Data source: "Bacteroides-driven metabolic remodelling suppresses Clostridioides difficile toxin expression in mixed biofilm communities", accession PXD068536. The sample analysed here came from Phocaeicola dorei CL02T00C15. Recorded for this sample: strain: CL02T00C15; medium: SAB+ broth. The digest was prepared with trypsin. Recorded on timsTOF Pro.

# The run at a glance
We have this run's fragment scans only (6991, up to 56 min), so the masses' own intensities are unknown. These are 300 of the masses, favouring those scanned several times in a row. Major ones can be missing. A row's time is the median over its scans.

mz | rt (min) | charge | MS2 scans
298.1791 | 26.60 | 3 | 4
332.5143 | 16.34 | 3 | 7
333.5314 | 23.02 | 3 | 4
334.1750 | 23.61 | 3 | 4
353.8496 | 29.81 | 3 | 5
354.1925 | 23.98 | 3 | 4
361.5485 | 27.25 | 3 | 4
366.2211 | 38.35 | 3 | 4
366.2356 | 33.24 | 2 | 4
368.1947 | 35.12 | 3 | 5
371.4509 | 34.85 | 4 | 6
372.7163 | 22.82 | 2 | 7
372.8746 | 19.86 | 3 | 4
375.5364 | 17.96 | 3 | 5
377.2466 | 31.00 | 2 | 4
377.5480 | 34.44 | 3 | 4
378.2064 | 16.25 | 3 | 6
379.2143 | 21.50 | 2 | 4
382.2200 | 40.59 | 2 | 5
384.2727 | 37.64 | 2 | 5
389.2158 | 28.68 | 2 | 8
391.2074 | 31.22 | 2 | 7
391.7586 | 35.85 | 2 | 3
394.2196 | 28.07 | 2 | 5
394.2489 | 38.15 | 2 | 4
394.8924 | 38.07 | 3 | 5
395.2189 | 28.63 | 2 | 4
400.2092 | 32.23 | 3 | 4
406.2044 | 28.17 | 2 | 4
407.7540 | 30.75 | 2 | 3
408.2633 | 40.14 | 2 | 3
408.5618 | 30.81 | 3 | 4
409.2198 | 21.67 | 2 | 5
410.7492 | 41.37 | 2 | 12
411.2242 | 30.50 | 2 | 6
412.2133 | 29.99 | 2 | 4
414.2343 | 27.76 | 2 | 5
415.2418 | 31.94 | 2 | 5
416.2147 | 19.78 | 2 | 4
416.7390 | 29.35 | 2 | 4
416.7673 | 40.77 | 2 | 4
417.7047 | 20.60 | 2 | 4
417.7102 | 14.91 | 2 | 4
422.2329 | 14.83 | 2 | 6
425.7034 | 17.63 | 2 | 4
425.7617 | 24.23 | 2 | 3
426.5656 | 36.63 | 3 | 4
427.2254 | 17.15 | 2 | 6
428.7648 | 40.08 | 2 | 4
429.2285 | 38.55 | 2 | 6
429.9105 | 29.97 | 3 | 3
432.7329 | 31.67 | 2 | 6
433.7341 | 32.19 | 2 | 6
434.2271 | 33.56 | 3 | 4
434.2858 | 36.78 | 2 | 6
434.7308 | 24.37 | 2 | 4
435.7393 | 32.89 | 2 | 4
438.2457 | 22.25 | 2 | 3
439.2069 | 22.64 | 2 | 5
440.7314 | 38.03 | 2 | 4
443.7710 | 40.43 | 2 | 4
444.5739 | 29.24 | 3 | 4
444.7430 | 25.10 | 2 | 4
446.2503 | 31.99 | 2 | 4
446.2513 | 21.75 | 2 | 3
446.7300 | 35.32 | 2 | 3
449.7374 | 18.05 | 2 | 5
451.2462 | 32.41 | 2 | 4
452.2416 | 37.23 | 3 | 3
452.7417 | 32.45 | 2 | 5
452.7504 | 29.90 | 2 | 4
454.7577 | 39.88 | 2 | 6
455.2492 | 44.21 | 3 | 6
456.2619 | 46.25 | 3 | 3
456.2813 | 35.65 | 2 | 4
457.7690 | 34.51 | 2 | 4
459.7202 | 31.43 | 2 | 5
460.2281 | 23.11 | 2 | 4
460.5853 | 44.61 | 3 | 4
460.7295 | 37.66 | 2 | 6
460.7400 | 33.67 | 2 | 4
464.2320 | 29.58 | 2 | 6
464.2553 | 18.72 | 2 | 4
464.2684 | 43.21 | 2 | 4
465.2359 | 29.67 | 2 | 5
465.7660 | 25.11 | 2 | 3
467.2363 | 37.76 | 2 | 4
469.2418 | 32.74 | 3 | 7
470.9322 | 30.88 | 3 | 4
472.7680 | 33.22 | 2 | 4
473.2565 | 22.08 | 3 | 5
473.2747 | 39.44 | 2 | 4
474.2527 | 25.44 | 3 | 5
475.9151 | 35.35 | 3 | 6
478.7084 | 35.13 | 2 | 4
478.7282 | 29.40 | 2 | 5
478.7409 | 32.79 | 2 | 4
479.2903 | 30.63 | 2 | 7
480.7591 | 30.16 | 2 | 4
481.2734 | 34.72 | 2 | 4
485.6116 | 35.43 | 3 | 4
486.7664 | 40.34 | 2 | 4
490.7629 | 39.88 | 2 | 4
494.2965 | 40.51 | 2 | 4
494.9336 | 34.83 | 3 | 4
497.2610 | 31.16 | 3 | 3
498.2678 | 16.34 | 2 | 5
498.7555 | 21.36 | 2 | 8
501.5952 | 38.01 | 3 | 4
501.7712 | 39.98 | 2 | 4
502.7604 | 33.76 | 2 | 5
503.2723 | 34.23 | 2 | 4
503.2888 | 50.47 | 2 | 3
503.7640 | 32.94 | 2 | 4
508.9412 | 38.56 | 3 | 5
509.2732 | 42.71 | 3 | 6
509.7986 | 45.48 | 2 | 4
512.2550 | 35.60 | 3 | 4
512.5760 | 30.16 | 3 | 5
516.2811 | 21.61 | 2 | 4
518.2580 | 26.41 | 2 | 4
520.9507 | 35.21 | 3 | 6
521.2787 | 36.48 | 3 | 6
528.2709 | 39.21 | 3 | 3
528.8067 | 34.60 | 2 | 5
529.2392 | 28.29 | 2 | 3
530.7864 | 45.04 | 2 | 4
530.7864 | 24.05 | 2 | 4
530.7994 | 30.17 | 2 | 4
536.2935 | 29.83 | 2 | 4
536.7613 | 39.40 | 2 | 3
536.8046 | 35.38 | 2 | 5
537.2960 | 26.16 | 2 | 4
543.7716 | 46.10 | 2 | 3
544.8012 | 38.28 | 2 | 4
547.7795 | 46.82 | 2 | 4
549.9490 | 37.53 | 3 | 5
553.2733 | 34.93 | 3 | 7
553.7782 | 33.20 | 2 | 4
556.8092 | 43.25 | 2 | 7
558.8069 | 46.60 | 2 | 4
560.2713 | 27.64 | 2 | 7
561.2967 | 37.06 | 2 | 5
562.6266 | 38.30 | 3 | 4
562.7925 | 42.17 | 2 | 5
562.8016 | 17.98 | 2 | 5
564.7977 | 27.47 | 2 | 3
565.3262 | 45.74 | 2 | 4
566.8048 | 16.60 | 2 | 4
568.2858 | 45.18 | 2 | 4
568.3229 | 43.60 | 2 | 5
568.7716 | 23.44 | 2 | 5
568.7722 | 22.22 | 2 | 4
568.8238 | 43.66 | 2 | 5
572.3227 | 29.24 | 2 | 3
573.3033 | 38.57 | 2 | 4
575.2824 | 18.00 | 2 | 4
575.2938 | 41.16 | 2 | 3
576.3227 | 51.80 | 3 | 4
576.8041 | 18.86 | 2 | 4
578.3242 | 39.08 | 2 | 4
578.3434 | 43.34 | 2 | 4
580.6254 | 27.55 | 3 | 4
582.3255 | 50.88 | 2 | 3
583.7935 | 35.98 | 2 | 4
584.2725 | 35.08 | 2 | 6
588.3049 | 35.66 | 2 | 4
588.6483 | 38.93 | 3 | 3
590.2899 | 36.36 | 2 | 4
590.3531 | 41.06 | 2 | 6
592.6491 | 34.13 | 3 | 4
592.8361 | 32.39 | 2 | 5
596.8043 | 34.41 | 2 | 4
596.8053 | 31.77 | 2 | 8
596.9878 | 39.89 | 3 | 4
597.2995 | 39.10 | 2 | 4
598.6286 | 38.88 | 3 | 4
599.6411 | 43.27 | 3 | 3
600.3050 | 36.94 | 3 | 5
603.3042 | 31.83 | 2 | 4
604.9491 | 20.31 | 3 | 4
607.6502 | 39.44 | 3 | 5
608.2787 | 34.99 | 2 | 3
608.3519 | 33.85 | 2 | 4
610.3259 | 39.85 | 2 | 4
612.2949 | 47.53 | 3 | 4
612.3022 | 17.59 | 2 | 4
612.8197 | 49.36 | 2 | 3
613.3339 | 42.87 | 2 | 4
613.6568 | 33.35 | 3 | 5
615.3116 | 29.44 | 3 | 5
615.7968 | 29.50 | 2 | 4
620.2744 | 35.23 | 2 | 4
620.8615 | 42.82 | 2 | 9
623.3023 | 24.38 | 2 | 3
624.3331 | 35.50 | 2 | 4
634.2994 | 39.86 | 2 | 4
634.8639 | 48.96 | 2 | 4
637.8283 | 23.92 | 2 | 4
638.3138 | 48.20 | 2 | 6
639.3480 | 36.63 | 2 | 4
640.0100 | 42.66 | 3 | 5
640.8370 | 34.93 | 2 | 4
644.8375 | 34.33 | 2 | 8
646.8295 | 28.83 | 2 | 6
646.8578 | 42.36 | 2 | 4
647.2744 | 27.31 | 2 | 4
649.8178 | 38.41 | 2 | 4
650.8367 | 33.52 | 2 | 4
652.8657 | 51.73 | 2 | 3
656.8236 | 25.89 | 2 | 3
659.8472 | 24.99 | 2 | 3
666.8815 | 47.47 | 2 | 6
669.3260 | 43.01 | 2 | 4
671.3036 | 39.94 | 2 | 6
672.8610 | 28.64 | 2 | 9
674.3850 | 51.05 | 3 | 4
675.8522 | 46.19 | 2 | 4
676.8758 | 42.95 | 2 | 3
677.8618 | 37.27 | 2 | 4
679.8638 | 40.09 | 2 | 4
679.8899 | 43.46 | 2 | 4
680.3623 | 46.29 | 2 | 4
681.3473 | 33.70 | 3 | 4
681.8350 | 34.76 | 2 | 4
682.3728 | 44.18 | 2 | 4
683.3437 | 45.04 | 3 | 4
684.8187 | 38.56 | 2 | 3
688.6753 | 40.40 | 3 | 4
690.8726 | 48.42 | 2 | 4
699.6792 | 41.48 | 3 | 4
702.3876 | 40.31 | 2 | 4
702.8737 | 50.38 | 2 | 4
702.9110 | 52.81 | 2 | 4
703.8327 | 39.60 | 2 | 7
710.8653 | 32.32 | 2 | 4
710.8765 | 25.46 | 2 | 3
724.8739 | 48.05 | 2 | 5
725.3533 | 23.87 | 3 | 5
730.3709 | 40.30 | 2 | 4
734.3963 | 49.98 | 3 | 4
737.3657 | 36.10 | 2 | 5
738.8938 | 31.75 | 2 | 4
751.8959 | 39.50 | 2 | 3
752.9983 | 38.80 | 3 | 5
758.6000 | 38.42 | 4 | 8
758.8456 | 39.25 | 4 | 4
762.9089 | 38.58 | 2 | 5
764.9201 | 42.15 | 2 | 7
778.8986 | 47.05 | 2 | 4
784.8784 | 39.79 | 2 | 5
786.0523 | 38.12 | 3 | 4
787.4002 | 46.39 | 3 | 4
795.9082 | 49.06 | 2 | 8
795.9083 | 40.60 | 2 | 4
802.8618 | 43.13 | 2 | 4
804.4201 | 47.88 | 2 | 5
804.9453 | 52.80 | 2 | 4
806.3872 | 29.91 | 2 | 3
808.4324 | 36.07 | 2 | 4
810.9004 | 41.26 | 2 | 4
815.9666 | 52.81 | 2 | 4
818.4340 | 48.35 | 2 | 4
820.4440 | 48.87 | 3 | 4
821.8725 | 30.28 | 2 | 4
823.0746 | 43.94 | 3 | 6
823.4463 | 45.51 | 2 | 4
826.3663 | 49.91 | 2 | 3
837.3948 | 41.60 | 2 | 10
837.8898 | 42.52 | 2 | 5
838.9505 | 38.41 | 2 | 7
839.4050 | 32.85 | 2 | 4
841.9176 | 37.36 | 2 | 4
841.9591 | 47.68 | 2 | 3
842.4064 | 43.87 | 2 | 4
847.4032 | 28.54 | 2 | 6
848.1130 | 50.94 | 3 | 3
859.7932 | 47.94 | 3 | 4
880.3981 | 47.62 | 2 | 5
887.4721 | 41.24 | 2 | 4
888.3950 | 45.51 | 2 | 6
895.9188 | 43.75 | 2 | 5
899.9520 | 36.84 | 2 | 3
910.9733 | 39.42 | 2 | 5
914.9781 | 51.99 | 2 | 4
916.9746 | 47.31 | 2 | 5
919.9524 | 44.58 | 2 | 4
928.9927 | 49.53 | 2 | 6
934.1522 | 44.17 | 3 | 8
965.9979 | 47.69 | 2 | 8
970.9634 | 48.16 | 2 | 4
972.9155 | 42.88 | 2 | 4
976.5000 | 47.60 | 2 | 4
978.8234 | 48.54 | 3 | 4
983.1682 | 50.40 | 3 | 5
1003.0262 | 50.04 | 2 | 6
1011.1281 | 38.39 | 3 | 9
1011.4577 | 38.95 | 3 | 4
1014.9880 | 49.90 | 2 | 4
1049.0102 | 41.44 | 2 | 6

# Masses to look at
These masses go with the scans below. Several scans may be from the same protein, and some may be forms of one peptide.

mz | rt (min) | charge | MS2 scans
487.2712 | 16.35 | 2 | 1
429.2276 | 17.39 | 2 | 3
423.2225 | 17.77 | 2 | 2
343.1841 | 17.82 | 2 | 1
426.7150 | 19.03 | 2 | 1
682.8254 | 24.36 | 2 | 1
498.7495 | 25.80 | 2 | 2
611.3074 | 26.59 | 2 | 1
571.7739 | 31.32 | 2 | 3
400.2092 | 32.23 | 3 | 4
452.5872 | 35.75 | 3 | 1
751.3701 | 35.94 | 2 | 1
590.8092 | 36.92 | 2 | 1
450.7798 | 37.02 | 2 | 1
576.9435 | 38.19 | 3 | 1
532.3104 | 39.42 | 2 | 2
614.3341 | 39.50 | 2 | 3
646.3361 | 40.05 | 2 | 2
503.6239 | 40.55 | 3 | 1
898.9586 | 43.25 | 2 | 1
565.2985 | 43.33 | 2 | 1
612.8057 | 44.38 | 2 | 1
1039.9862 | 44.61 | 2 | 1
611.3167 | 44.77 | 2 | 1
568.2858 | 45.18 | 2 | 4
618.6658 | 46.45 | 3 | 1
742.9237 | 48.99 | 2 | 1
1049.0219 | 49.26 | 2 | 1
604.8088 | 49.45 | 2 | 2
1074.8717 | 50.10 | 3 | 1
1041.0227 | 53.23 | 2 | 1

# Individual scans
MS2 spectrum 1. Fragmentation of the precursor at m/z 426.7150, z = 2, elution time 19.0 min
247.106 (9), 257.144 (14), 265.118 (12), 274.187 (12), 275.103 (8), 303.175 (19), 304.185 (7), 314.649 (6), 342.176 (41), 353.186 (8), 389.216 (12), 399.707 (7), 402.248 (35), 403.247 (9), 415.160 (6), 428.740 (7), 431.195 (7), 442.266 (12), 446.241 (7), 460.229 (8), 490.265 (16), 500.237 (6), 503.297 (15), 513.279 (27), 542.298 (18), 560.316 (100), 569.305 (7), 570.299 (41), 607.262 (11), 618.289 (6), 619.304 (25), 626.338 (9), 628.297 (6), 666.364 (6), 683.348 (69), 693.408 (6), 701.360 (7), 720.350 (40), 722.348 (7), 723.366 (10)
Ion assignments: {"a2": 265.118, "b2-18": 275.103, "y2": 303.175, "y6-18^2": 353.186, "y3": 402.248, "y4": 503.297, "y5-18": 542.298, "y5": 560.316, "y6": 723.366}
Putative peptide: EYGTVQR
Estimated confidence: 0.98
Protein: Do family serine endopeptidase (QNN11_11035, A0AA95KYA0)

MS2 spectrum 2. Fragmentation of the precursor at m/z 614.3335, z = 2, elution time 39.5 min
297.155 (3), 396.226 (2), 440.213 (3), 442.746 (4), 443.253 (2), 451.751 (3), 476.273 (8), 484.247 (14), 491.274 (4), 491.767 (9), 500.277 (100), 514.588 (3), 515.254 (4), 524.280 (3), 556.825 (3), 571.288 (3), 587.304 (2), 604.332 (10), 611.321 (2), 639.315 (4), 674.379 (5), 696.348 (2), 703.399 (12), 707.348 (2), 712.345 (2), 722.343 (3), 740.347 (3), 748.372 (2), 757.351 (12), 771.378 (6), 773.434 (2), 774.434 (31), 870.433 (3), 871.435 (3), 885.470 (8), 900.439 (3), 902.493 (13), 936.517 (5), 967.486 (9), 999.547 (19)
Ion assignments: {"int PQA": 297.155, "int PQAV": 396.226, "y8-18^2": 442.746, "y8^2": 451.751, "y4": 476.273, "y9-18^2": 491.274, "y9-17^2": 491.767, "y9^2": 500.277, "int PQAVQ": 524.280, "y10^2": 556.825, "y5-17": 587.304, "y5": 604.332, "int PQAVQD": 639.315, "y6": 703.399, "y7": 774.434, "y8-17": 885.470, "y8": 902.493, "y9": 999.547}
Putative peptide: DLPQAVQDTIK
Estimated confidence: 0.99
Protein: Beta-lactamase-inhibitor-like PepSY-like domain-containing protein (CE91St7_46580, A0AA37NJR6)

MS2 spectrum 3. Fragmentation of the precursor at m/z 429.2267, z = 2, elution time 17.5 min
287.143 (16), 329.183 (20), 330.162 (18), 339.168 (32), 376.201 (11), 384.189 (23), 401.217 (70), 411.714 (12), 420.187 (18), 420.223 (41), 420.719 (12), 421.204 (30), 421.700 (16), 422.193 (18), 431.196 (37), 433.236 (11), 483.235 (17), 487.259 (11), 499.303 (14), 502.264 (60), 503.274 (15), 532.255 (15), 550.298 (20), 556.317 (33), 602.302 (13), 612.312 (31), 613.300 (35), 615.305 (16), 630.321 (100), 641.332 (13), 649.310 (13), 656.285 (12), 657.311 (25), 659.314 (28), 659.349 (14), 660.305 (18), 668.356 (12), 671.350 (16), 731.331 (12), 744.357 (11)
Ion assignments: {"int VQT": 329.183, "b3-17": 339.168, "y3-17": 384.189, "y3": 401.217, "precursor-18^2": 420.223, "precursor-17^2": 420.719, "y4": 502.264, "y5-18": 612.312, "y5-17": 613.300, "y5": 630.321}
Putative peptide: QVQTPER
Estimated confidence: 0.95
Protein: Do family serine endopeptidase (QNN11_11035, A0AA95KYA0)

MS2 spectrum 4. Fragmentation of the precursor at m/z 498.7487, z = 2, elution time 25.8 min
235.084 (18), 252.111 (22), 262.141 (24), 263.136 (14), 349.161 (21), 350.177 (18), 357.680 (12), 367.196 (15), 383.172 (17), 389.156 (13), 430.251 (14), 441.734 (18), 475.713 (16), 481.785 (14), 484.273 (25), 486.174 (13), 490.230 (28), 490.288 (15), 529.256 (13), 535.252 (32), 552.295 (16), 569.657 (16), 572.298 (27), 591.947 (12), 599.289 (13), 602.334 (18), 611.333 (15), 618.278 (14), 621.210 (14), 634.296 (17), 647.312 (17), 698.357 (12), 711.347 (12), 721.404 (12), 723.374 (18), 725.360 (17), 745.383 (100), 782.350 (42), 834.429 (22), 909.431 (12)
Ion assignments: {"b2-17": 235.084, "b2": 252.111, "y2": 262.141, "b3": 349.161, "y7^2": 441.734, "precursor-17^2": 490.230, "y4": 535.252, "y6": 745.383}
Putative peptide: NHPIWSDK
Estimated confidence: 0.99
Protein: S-ribosylhomocysteine lyase (luxS, A0A412ZCC2)

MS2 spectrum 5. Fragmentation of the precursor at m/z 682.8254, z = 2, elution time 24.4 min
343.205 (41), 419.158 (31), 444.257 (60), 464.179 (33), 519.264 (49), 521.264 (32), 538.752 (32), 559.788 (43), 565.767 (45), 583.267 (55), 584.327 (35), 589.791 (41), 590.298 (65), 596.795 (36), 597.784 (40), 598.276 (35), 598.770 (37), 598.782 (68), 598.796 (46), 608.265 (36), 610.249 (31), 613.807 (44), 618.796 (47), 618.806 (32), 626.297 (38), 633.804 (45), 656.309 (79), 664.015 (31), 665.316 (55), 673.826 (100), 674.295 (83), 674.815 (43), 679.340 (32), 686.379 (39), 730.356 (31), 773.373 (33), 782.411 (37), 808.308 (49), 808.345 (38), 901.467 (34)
Ion assignments: {"y3": 343.205, "y4": 444.257, "b4": 464.179, "precursor-18^2": 673.826, "y6": 686.379, "b7": 808.308, "y8": 901.467}
Putative peptide: YNGESQEITPAR
Estimated confidence: 0.90
Protein: D-alanine--D-alanine ligase (ddl, A0A858XS47)

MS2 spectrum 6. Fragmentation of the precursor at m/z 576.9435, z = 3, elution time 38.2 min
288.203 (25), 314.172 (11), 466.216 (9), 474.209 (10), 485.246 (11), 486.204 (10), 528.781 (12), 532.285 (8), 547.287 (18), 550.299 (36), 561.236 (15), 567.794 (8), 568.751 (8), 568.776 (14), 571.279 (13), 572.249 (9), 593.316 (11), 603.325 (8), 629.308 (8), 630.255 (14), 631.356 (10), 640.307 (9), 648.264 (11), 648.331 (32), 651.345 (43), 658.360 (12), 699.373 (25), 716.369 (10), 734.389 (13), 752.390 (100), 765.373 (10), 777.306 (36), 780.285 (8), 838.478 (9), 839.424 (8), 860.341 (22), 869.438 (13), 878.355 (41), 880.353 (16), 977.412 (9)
Ion assignments: {"y2": 288.203, "b4-18": 486.204, "y4-18": 532.285, "y4": 550.299, "b5": 561.236, "b6-18": 630.255, "b6": 648.264, "y5": 651.345, "y6-18": 734.389, "y6": 752.390, "b7": 777.306, "b8-18": 860.341, "b8": 878.355, "b9": 977.412}
Putative peptide: KDEMGSETVTTFDIR
Estimated confidence: 0.99
Protein: S-ribosylhomocysteine lyase (luxS, A0A412ZCC2)

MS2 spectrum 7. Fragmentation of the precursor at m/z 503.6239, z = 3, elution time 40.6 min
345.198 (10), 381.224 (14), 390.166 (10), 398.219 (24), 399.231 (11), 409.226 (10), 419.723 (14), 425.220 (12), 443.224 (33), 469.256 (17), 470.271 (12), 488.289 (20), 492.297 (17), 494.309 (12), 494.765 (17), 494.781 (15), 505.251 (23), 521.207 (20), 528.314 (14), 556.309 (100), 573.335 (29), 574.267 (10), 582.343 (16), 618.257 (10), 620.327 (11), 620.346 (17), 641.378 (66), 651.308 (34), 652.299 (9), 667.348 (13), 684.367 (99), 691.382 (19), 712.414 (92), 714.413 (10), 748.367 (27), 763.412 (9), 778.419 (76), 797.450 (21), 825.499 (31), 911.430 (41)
Ion assignments: {"y3": 381.224, "int FLH": 398.219, "b8^2": 399.231, "b5": 443.224, "int AFLH": 469.256, "y4": 494.309, "a6": 528.314, "b6": 556.309, "y5": 641.378, "b7": 684.367, "y6": 712.414, "b8": 797.450, "y7": 825.499}
Putative peptide: KGAEGLQIAFLHPK
Estimated confidence: 0.99
Protein: Methylmalonyl-CoA epimerase (mce, A0A076ING3)

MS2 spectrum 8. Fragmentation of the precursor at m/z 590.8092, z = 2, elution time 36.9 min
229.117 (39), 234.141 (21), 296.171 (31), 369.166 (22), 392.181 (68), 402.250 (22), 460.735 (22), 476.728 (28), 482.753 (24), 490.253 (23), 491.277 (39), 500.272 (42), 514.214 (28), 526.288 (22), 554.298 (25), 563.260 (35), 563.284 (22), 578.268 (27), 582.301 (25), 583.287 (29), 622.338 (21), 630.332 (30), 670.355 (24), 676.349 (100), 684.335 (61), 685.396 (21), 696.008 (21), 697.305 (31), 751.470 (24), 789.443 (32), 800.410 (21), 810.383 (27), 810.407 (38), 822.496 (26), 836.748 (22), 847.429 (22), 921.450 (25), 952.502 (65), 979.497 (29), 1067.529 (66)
Ion assignments: {"b2": 229.117, "b3": 392.181, "y5": 563.260, "precursor-17^2": 582.301, "y6": 676.349, "y7": 789.443, "y8": 952.502, "y9": 1067.529}
Putative peptide: IDYIITEGEK
Estimated confidence: 0.99
Protein: D-alanine--D-alanine ligase (ddl, A0A858XS47)

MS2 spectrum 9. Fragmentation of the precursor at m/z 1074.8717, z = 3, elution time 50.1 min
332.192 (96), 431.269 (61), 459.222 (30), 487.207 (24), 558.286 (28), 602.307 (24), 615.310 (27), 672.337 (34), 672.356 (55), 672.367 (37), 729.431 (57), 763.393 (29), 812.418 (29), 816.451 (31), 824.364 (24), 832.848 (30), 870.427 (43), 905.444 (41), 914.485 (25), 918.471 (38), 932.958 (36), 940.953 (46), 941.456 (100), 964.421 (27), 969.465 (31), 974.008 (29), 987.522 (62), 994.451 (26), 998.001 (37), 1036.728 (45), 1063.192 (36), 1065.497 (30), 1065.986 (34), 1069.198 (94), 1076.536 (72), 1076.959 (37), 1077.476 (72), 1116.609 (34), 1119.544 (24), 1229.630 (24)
Ion assignments: {"y3": 332.192, "y4": 431.269, "y12^2": 558.286, "y13^2": 615.310, "y8": 729.431, "y9": 816.451, "b9": 918.471, "y11": 987.522, "precursor-17^3": 1069.198, "y13": 1229.630}
Putative peptide: SLGVYNQGVESFIQTDAAINQGNSGGALVNAK
Estimated confidence: 0.90
Protein: Do family serine endopeptidase (QNN11_11035, A0AA95KYA0)

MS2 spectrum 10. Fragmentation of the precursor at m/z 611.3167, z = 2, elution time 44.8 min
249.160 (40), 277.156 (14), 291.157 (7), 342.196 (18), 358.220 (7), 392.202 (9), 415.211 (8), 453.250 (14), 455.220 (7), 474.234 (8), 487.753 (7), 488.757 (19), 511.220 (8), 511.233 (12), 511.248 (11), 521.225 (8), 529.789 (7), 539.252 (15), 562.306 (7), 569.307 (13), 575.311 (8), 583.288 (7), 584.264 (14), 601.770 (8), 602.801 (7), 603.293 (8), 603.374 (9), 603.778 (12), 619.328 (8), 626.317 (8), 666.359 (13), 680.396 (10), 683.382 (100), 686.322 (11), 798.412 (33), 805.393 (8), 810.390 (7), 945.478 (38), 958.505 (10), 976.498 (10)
Ion assignments: {"a2": 249.160, "b2": 277.156, "y6^2": 342.196, "y9^2": 529.789, "b4": 539.252, "y5-17": 569.307, "precursor-17^2": 602.801, "y6-17": 666.359, "y6": 683.382, "y7": 798.412, "y8": 945.478}
Putative peptide: YLFDPNSPLR
Estimated confidence: 0.90
Protein: DUF5106 domain-containing protein (E1J06_21695, A0AAX2QXZ7)

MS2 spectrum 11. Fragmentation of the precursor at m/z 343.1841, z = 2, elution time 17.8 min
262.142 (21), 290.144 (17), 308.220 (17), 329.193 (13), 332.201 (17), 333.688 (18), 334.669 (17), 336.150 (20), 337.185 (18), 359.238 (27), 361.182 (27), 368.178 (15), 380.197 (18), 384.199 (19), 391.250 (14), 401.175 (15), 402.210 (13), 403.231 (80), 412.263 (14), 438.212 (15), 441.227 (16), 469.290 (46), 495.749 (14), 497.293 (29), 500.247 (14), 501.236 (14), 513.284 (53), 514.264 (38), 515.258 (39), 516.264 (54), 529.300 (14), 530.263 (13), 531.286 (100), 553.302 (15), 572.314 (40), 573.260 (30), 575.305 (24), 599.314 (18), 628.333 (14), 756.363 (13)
Ion assignments: {"precursor-17^2": 334.669, "y3": 403.231, "y5-18": 513.284, "y5-17": 514.264, "y5": 531.286, "y6": 628.333}
Putative peptide: GPGAVER
Estimated confidence: 0.95
Protein: Gfo/Idh/MocA family oxidoreductase (QNN11_06760, A0AA95HX65)

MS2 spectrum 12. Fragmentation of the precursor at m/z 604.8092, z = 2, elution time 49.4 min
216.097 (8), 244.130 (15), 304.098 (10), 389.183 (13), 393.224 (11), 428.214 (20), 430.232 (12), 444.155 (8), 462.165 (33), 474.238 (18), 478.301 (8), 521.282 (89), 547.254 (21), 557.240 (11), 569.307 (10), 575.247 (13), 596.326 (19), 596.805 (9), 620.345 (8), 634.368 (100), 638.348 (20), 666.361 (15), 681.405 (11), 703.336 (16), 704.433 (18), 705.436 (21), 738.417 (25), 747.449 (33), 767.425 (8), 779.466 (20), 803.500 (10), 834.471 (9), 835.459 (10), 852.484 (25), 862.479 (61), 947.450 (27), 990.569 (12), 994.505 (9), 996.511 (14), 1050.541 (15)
Ion assignments: {"b3": 216.097, "y3": 393.224, "b5-18": 444.155, "b5": 462.165, "y5": 521.282, "a6": 547.254, "b6-18": 557.240, "b6": 575.247, "y6": 634.368, "y7": 747.449, "y8": 862.479, "y10": 1050.541}
Putative peptide: SAGMDILGAAFR
Estimated confidence: 0.99
Protein: Do family serine endopeptidase (QNN11_11035, A0AA95KYA0)

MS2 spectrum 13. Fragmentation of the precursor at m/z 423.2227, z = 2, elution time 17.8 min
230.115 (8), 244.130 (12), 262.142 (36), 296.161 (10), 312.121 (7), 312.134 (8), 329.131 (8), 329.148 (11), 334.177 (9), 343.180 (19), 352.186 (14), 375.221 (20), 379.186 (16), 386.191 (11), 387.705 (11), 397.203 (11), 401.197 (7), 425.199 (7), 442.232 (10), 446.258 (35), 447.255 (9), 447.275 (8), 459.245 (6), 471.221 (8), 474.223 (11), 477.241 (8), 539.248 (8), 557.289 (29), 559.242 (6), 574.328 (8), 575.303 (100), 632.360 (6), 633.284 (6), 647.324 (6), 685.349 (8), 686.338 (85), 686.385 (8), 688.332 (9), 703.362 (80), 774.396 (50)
Ion assignments: {"y2-18": 244.130, "y2": 262.142, "int AQE": 329.148, "y6-18^2": 343.180, "y6^2": 352.186, "y3": 375.221, "y7-17^2": 379.186, "y7^2": 387.705, "int QEAL": 442.232, "y4": 446.258, "b5": 471.221, "y5-18": 557.289, "y5": 575.303, "y6-18": 685.349, "y6-17": 686.338, "y6": 703.362, "y7": 774.396}
Putative peptide: AAQEALDK
Estimated confidence: 0.99
Protein: DUF4251 domain-containing protein (FSA04_00540, A0A5C6LI84)

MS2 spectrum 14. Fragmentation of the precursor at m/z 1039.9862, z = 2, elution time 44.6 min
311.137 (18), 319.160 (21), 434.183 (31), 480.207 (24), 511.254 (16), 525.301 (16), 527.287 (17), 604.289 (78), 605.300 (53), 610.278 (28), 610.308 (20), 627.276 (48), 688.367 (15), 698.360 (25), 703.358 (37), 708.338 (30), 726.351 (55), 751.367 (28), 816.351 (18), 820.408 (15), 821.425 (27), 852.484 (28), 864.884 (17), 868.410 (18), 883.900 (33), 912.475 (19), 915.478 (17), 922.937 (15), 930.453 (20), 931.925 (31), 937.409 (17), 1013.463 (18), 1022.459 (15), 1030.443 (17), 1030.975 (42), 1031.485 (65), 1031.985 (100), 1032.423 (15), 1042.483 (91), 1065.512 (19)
Ion assignments: {"y3": 319.160, "y4": 434.183, "b5": 480.207, "y6": 604.289, "b6": 627.276, "y7": 703.358, "b7-18": 708.338, "b7": 726.351, "precursor-18^2": 1030.975, "precursor-17^2": 1031.485, "precursor-17^2 M+1": 1031.985, "y10": 1065.512}
Putative peptide: YGTSAFVSSNTNFVGLDGDK
Estimated confidence: 0.90
Protein: DUF4251 domain-containing protein (FSA04_00540, A0A5C6LI84)

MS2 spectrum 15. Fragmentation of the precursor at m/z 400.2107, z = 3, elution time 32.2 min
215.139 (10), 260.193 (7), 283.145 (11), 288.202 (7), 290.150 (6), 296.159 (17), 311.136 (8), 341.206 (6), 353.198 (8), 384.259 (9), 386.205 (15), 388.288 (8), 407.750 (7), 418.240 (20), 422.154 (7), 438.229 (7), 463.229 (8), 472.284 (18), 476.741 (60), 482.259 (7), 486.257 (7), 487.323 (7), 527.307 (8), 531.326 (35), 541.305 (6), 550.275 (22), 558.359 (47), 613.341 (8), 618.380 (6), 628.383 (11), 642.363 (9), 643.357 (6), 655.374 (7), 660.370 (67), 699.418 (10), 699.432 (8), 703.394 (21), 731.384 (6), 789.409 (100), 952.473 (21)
Ion assignments: {"y2": 290.150, "y6-18^2": 386.205, "y3": 418.240, "int YEE": 422.154, "y7^2": 476.741, "int ELKD": 486.257, "y4": 531.326, "y8^2": 550.275, "y5-18": 642.363, "y5": 660.370, "y6": 789.409, "y7": 952.473}
Putative peptide: VFYEELKDR
Estimated confidence: 0.99
Protein: Transglutaminase domain-containing protein (RVH45_23580, A0AAE4LZI8)

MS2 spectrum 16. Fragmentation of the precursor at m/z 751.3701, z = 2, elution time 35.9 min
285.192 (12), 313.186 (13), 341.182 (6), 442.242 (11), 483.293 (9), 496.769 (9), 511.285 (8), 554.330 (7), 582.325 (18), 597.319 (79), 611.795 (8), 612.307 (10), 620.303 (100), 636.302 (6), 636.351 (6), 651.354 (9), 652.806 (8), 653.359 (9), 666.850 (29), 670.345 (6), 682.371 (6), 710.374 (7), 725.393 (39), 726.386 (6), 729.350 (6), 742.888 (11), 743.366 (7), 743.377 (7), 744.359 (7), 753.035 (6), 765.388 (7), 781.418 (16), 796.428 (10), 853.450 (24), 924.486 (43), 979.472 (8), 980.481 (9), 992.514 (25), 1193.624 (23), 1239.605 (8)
Ion assignments: {"y10-17^2": 611.795, "y10^2": 620.303, "y8": 979.472, "y8 M+1": 980.481, "y10": 1239.605}
Putative peptide: YVPYSQEQVFNK
Estimated confidence: 0.60
Protein: SRPBCC family protein (FSA04_16370, A0A5C6KXS7), if the peptide is right

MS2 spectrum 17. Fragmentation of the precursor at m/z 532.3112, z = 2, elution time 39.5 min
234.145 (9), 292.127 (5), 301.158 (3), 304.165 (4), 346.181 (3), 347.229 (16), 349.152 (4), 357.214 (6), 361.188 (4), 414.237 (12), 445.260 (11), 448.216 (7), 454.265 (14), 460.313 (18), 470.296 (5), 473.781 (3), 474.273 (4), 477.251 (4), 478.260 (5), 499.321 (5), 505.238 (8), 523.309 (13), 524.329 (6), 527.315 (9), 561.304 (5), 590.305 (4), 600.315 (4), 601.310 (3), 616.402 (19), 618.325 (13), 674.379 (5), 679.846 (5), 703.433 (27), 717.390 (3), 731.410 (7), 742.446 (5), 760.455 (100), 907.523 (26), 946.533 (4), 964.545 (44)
Ion assignments: {"y2": 234.145, "int FGS": 292.127, "b3": 304.165, "y3": 347.229, "int GFGS": 349.152, "int SGVI": 357.214, "b4": 361.188, "y9-18^2": 445.260, "b5": 448.216, "y9^2": 454.265, "y4": 460.313, "b6": 505.238, "precursor-18^2": 523.309, "y6": 616.402, "y7": 703.433, "b8": 717.390, "y8-18": 742.446, "y8": 760.455, "y9": 907.523, "y10-18": 946.533, "y10": 964.545}
Putative peptide: VGFGSGVIISK
Estimated confidence: 0.99
Protein: Do family serine endopeptidase (QNN11_11035, A0AA95KYA0)

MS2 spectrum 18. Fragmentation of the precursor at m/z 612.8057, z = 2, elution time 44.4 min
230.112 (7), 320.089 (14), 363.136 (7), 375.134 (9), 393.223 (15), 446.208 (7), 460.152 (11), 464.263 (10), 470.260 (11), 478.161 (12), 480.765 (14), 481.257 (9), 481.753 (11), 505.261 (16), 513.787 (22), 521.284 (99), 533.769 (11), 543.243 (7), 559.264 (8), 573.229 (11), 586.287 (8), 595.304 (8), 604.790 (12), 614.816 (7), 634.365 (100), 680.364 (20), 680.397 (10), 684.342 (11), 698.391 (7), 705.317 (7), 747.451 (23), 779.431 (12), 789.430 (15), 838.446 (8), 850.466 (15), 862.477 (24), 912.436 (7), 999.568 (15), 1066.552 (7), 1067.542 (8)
Against scan 12, this peptide measures about 15.99 Da heavier. Recurring here: scan 12's y3, y5, y6, y7 and y8. Shifted by that mass: that scan's b5 to 478.161, y10 to 1066.552.
Ion assignments: {"int GM[Oxidation]D": 320.089, "b4": 363.136, "y3": 393.223, "b5-18": 460.152, "y4": 464.263, "b5": 478.161, "y9^2": 505.261, "y5": 521.284, "y10^2": 533.769, "b6-18": 573.229, "y6": 634.365, "y7": 747.451, "y8": 862.477, "y10": 1066.552}
Putative peptide: SAGM[Oxidation]DILGAAFR
Estimated confidence: 0.99
Protein: Do family serine endopeptidase (QNN11_11035, A0AA95KYA0)
Another precursor seems to contribute: DMQAVFTIDGK/2 at m/z 612.80, with b3 375.134, y6 680.364, y7 779.431, y8 850.466

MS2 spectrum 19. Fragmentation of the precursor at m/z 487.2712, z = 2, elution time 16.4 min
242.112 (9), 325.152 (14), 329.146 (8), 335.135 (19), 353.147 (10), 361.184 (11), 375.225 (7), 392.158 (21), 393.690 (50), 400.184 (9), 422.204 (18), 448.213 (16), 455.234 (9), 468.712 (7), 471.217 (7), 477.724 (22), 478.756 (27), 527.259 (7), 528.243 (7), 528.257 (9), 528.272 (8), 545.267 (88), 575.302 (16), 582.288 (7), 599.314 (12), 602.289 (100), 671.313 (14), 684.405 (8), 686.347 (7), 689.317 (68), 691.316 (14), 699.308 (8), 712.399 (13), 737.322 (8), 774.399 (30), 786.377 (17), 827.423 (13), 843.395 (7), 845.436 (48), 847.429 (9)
Relative to scan 13, this peptide measures about 128.10 Da heavier. The peaks in common include scan 13's y3, y5 and y7. Moved by the same mass: that scan's b5 to 599.314 (b6 here).
Ion assignments: {"int AQE": 329.146, "y3": 375.225, "int AAQE": 400.184, "precursor-17^2": 478.756, "b5": 528.272, "y5": 575.302, "b6-17": 582.288, "b6": 599.314, "a7": 684.405, "b7": 712.399, "y7": 774.399, "b8": 827.423, "y8": 845.436}
Putative peptide: KAAQEALDK
Estimated confidence: 0.99
Protein: DUF4251 domain-containing protein (FSA04_00540, A0A5C6LI84)

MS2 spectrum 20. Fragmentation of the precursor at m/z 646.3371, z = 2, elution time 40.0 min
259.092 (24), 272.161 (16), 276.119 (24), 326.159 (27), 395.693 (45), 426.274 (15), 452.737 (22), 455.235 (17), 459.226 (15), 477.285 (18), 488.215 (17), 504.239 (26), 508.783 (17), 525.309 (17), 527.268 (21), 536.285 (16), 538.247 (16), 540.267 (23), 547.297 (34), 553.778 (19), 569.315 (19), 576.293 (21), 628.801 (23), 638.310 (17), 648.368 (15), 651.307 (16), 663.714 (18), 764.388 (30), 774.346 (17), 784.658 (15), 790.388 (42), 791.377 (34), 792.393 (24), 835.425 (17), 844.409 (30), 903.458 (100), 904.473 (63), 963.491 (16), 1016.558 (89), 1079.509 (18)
Ion assignments: {"y2-17": 259.092, "y2": 276.119, "b7^2": 395.693, "b9^2": 508.783, "b5": 576.293, "b7": 790.388, "b9": 1016.558}
Putative peptide: RANYAVDLIQE
Estimated confidence: 0.90
Protein: Do family serine endopeptidase (QNN11_11035, A0AA95KYA0)

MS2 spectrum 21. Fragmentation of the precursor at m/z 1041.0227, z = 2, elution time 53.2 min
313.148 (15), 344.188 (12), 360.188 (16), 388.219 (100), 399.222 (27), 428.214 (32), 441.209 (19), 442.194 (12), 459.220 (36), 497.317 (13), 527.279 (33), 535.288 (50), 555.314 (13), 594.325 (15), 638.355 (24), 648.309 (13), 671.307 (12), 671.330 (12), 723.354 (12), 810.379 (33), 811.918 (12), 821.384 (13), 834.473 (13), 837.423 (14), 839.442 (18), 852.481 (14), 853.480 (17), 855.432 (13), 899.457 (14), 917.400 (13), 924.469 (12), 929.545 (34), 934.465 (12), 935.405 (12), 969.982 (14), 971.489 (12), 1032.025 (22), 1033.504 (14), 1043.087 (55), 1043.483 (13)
Ion assignments: {"int QSP": 313.148, "y4": 388.219, "b5-18": 441.209, "b5-17": 442.194, "b5": 459.220, "y5": 535.288, "b7": 671.307, "y7": 723.354, "y8": 810.379, "y15^2": 811.918, "y16^2": 855.432, "y18^2": 969.982, "precursor-18^2": 1032.025}
Putative peptide: AATQSPDQVLFLSGMFPSGK
Estimated confidence: 0.90
Protein: Do family serine endopeptidase (QNN11_11035, A0AA95KYA0)

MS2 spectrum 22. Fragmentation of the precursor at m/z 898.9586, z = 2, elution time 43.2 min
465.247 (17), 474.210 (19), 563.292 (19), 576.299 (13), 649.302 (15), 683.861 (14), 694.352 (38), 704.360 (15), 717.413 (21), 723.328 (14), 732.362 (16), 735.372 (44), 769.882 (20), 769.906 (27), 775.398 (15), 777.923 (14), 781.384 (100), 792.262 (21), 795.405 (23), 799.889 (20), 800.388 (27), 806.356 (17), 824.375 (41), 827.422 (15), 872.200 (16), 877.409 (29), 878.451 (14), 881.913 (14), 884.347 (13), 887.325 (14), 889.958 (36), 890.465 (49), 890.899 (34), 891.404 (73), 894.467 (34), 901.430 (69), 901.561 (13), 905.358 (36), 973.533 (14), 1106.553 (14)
Ion assignments: {"b4": 465.247, "y5": 563.292, "b6": 723.328, "y13^2": 735.372, "y14^2": 799.889, "y14^2 M+1": 800.388, "b7-18": 806.356, "b7": 824.375, "precursor-18^2": 889.958, "precursor-18^2 M+1": 890.465, "y9": 973.533}
Putative peptide: VVEHEETPSILGMVEK
Estimated confidence: 0.90
Protein: Large ribosomal subunit protein uL30 (rpmD, A0A076J0B2)

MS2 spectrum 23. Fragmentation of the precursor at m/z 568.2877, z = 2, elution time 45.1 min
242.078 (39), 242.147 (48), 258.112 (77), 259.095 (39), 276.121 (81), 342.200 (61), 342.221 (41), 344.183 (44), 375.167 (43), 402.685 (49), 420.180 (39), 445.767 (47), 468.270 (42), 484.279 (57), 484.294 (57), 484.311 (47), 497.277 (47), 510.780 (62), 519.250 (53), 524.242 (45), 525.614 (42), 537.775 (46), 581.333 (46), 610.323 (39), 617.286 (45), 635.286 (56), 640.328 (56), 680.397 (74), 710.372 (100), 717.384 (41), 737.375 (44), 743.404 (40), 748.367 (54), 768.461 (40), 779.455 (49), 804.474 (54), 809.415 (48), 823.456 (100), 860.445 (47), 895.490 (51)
Ion assignments: {"y2-18": 258.112, "y2-17": 259.095, "y2": 276.121, "b4": 420.180, "y4-18": 484.279, "b5": 519.250, "b8": 860.445}
Putative peptide: ANYAVDLIQE
Estimated confidence: 0.90
Protein: Do family serine endopeptidase (QNN11_11035, A0AA95KYA0)

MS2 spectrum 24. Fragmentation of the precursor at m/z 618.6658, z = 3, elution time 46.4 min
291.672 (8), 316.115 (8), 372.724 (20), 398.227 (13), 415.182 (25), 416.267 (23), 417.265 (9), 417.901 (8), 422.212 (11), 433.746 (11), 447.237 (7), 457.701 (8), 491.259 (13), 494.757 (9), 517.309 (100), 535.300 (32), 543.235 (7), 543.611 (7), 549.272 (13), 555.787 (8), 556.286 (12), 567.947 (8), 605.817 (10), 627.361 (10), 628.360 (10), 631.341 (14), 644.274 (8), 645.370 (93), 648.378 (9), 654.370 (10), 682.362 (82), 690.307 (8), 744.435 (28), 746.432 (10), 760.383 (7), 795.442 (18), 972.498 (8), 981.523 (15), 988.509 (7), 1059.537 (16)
Ion assignments: {"int ADE": 316.115, "y7^2": 372.724, "b7^2": 398.227, "int ADEV": 415.182, "y4": 416.267, "b4": 422.212, "b8^2": 433.746, "b9^2": 491.259, "y9^2": 494.757, "y5": 517.309, "b5": 535.300, "b10^2": 555.787, "y6-18": 627.361, "y6": 645.370, "a6": 654.370, "b6": 682.362, "y7": 744.435, "b7": 795.442, "b9": 981.523, "y9": 988.509, "y10": 1059.537}
Putative peptide: AHNVLFIADEVQTGIAR
Estimated confidence: 0.99
Protein: ornithine aminotransferase (rocD, A0A076IMV9)

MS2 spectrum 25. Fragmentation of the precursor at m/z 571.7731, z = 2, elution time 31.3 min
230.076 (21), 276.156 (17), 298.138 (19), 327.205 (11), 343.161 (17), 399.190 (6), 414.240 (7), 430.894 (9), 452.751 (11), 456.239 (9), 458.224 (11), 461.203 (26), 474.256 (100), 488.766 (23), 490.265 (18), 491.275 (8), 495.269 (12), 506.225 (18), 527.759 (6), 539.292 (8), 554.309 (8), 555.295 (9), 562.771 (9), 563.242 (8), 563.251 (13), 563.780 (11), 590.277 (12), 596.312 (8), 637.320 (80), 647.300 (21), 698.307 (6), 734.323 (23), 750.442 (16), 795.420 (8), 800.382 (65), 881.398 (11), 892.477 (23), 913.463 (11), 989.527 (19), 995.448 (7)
Ion assignments: {"b2": 230.076, "y2": 276.156, "int PTK": 327.205, "b3": 343.161, "y4-18": 456.239, "y4": 474.256, "int YPTK": 490.265, "b4": 506.225, "precursor-18^2": 562.771, "y5": 637.320, "y6": 800.382, "y7": 913.463}
Putative peptide: DNLYYPTKE
Estimated confidence: 0.99
Protein: S-ribosylhomocysteine lyase (luxS, A0A412ZCC2)

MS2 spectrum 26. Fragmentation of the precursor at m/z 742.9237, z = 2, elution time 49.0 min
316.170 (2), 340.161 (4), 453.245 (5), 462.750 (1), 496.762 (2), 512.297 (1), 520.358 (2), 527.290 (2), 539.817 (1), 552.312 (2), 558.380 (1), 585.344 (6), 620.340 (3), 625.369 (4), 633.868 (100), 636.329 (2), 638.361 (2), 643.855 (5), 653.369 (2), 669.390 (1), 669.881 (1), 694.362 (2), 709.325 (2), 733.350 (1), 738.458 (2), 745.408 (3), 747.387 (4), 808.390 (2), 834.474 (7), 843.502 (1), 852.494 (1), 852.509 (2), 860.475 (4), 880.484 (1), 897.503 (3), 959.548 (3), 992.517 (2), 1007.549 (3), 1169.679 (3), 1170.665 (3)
Ion assignments: {"b3": 316.170, "y10^2": 585.344, "b6": 625.369, "y11^2": 633.868, "y12^2": 669.390, "b7": 738.458, "y6": 747.387, "y7": 860.475, "y8": 959.548, "y10": 1169.679}
Putative peptide: FAPPLVITEEQLK
Estimated confidence: 0.99
Protein: ornithine aminotransferase (rocD, A0A076IMV9)

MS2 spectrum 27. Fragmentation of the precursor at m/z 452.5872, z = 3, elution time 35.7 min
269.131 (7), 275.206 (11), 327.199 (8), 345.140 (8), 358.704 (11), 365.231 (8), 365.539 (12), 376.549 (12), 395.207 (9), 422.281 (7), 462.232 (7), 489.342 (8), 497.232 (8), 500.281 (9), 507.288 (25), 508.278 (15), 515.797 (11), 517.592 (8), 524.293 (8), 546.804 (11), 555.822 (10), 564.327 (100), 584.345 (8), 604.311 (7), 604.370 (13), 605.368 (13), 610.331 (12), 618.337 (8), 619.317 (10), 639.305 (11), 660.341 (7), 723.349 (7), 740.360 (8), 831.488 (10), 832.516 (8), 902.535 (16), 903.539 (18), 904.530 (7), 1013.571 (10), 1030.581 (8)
Against scan 2, the neutral mass is about 128.09 Da heavier. Shifted by that mass, divided by the ion's charge: that scan's y4 to 604.370 (y5 here), y6 to 831.488 (y7 here), y7 to 902.535 (y8 here), y8 to 1030.581 (y9 here), y8^2 to 515.797 (y9^2 here).
Ion assignments: {"y2": 275.206, "int QDT": 345.140, "y10^3": 376.549, "y4": 489.342, "y9-17^2": 507.288, "y9^2": 515.797, "y10-17^2": 555.822, "y10^2": 564.327, "y5": 604.370, "int PQAVQD": 639.305, "y7": 831.488, "y8": 902.535, "y8 M+1": 903.539, "y9-17": 1013.571, "y9": 1030.581}
Putative peptide: DLPQAVQDTIKK
Estimated confidence: 0.99
Protein: Beta-lactamase-inhibitor-like PepSY-like domain-containing protein (CE91St7_46580, A0AA37NJR6)

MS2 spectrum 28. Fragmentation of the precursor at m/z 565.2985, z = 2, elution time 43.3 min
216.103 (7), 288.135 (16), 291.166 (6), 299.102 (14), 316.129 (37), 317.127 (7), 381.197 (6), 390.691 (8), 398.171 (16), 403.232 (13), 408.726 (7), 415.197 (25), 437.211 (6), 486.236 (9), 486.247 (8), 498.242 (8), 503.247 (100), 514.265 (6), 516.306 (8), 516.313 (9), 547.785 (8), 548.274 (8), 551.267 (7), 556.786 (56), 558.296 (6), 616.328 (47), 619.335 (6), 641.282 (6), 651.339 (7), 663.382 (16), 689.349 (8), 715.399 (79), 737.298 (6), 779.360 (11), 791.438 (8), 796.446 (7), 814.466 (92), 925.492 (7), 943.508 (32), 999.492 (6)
Ion assignments: {"a2": 288.135, "y3": 291.166, "b2": 316.129, "b3": 415.197, "y5": 503.247, "b4": 514.265, "precursor-17^2": 556.786, "y6": 616.328, "y7": 715.399, "y8": 814.466, "y9-18": 925.492, "y9": 943.508}
Putative peptide: WEVVLPDGSK
Estimated confidence: 0.99
Protein: D-alanine--D-alanine ligase (ddl, A0A858XS47)

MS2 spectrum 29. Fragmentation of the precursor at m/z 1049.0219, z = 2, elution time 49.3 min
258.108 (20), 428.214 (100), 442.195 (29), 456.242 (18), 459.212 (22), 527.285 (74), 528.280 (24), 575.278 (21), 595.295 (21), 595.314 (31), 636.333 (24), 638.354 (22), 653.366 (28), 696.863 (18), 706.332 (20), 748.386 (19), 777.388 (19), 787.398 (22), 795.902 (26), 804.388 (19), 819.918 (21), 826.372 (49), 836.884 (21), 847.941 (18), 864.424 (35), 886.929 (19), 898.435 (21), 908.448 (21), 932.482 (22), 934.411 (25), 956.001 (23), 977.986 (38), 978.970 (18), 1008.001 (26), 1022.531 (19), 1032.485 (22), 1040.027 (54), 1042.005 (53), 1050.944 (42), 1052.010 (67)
Against scan 21, this peptide measures about 16.00 Da heavier. Shared peaks include scan 21's b5. Shifted by that mass, divided by the ion's charge: that scan's y8 to 826.372, y15^2 to 819.918, y18^2 to 977.986.
Ion assignments: {"b5-17": 442.195, "b5": 459.212, "y15^2": 819.918, "y8": 826.372, "b9": 898.435, "y18^2": 977.986, "y10-64": 1022.531, "precursor-18^2": 1040.027}
Putative peptide: AATQSPDQVLFLSGM[Oxidation]FPSGK
Estimated confidence: 0.60
Protein: Do family serine endopeptidase (QNN11_11035, A0AA95KYA0), if the peptide is right

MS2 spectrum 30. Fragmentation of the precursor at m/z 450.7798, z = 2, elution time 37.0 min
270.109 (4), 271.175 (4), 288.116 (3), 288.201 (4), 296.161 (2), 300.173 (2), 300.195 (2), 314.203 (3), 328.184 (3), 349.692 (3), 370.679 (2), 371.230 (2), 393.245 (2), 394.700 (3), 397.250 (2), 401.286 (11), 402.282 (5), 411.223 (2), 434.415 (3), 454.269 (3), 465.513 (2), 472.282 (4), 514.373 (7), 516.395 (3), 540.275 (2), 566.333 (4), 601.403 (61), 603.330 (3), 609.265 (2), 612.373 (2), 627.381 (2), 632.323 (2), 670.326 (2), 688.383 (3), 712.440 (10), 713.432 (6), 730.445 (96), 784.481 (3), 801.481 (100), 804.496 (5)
Ion assignments: {"y2-17": 271.175, "y2": 288.201, "y3": 401.286, "y4": 514.373, "y5": 601.403, "y6-18": 712.440, "y6": 730.445, "y7": 801.481}
Putative peptide: VAESLILR
Estimated confidence: 0.99
Protein: D-alanine--D-alanine ligase (ddl, A0A858XS47)

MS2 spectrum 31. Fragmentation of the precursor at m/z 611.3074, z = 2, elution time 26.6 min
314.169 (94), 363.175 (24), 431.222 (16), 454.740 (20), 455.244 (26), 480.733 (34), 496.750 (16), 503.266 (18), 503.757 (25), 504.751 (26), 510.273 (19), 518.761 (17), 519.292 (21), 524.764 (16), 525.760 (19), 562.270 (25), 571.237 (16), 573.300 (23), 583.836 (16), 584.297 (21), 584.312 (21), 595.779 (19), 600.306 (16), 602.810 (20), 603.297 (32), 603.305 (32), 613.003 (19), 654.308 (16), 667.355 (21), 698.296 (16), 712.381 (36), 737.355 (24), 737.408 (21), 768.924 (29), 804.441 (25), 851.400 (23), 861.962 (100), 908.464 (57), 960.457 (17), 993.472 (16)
Ion assignments: none made
Putative peptide: no confident match

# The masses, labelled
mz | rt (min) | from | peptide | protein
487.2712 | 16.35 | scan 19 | KAAQEALDK | DUF4251 domain-containing protein (A0A5C6LI84)
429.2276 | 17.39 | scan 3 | QVQTPER | Do family serine endopeptidase (A0AA95KYA0)
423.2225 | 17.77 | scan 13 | AAQEALDK | DUF4251 domain-containing protein (A0A5C6LI84)
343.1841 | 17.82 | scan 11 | GPGAVER | Gfo/Idh/MocA family oxidoreductase (A0AA95HX65)
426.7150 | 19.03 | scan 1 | EYGTVQR | Do family serine endopeptidase (A0AA95KYA0)
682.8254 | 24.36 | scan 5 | YNGESQEITPAR | ddl
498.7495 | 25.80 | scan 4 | NHPIWSDK | luxS
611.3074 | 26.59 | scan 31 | not assigned | -
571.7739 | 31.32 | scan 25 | DNLYYPTKE | luxS
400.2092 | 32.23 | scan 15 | VFYEELKDR | Transglutaminase domain-containing protein (A0AAE4LZI8)
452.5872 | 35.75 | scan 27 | DLPQAVQDTIKK | Beta-lactamase-inhibitor-like PepSY-like domain-containing protein (A0AA37NJR6)
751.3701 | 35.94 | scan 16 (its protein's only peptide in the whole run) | YVPYSQEQVFNK (uncertain) | SRPBCC family protein (A0A5C6KXS7), if the peptide is right (rests on one peptide)
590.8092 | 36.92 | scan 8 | IDYIITEGEK | ddl
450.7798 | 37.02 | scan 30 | VAESLILR | ddl
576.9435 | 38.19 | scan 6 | KDEMGSETVTTFDIR | luxS
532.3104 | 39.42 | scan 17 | VGFGSGVIISK | Do family serine endopeptidase (A0AA95KYA0)
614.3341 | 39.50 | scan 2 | DLPQAVQDTIK | Beta-lactamase-inhibitor-like PepSY-like domain-containing protein (A0AA37NJR6)
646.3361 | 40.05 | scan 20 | RANYAVDLIQE | Do family serine endopeptidase (A0AA95KYA0)
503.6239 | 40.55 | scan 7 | KGAEGLQIAFLHPK | mce
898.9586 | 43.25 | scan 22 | VVEHEETPSILGMVEK | rpmD
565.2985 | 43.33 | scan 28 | WEVVLPDGSK | ddl
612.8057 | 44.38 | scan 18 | SAGM[Oxidation]DILGAAFR | Do family serine endopeptidase (A0AA95KYA0)
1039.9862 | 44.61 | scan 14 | YGTSAFVSSNTNFVGLDGDK | DUF4251 domain-containing protein (A0A5C6LI84)
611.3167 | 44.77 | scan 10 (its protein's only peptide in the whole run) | YLFDPNSPLR | DUF5106 domain-containing protein (A0AAX2QXZ7) (rests on one peptide)
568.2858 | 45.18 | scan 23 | ANYAVDLIQE | Do family serine endopeptidase (A0AA95KYA0)
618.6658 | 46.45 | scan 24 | AHNVLFIADEVQTGIAR | rocD
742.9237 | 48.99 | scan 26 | FAPPLVITEEQLK | rocD
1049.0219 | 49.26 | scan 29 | AATQSPDQVLFLSGM[Oxidation]FPSGK (uncertain) | Do family serine endopeptidase (A0AA95KYA0), if the peptide is right
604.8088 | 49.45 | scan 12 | SAGMDILGAAFR | Do family serine endopeptidase (A0AA95KYA0)
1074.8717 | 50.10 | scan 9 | SLGVYNQGVESFIQTDAAINQGNSGGALVNAK | Do family serine endopeptidase (A0AA95KYA0)
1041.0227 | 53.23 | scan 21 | AATQSPDQVLFLSGMFPSGK | Do family serine endopeptidase (A0AA95KYA0)

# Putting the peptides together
- Scans 1, 3, 9, 12, 17, 18, 20, 21 and 23: 8 peptides of Do family serine endopeptidase (QNN11_11035, A0AA95KYA0). These scans cover residues 115-132, 223-254, 292-298, 409-420 and 477-507 of its 507 residues. Scan 29 may belong here too.
- Scans 2 and 27: 2 peptides of Beta-lactamase-inhibitor-like PepSY-like domain-containing protein (CE91St7_46580, A0AA37NJR6). These scans cover residues 44-55 of its 101 residues.
- Scans 4, 6 and 25: 3 peptides of S-ribosylhomocysteine lyase (luxS, A0A412ZCC2). These scans cover residues 23-37, 65-72 and 153-161 of its 161 residues.
- Scans 5, 8, 28 and 30: 4 peptides of D-alanine--D-alanine ligase (ddl, A0A858XS47). These scans cover residues 47-56, 131-138, 235-246 and 274-283 of its 324 residues.
- Scans 13, 14 and 19: 3 peptides of DUF4251 domain-containing protein (FSA04_00540, A0A5C6LI84). These scans cover residues 34-42 and 68-87 of its 185 residues.
- Scans 24 and 26: 2 peptides of ornithine aminotransferase (rocD, A0A076IMV9). These scans cover residues 223-239 and 385-397 of its 411 residues.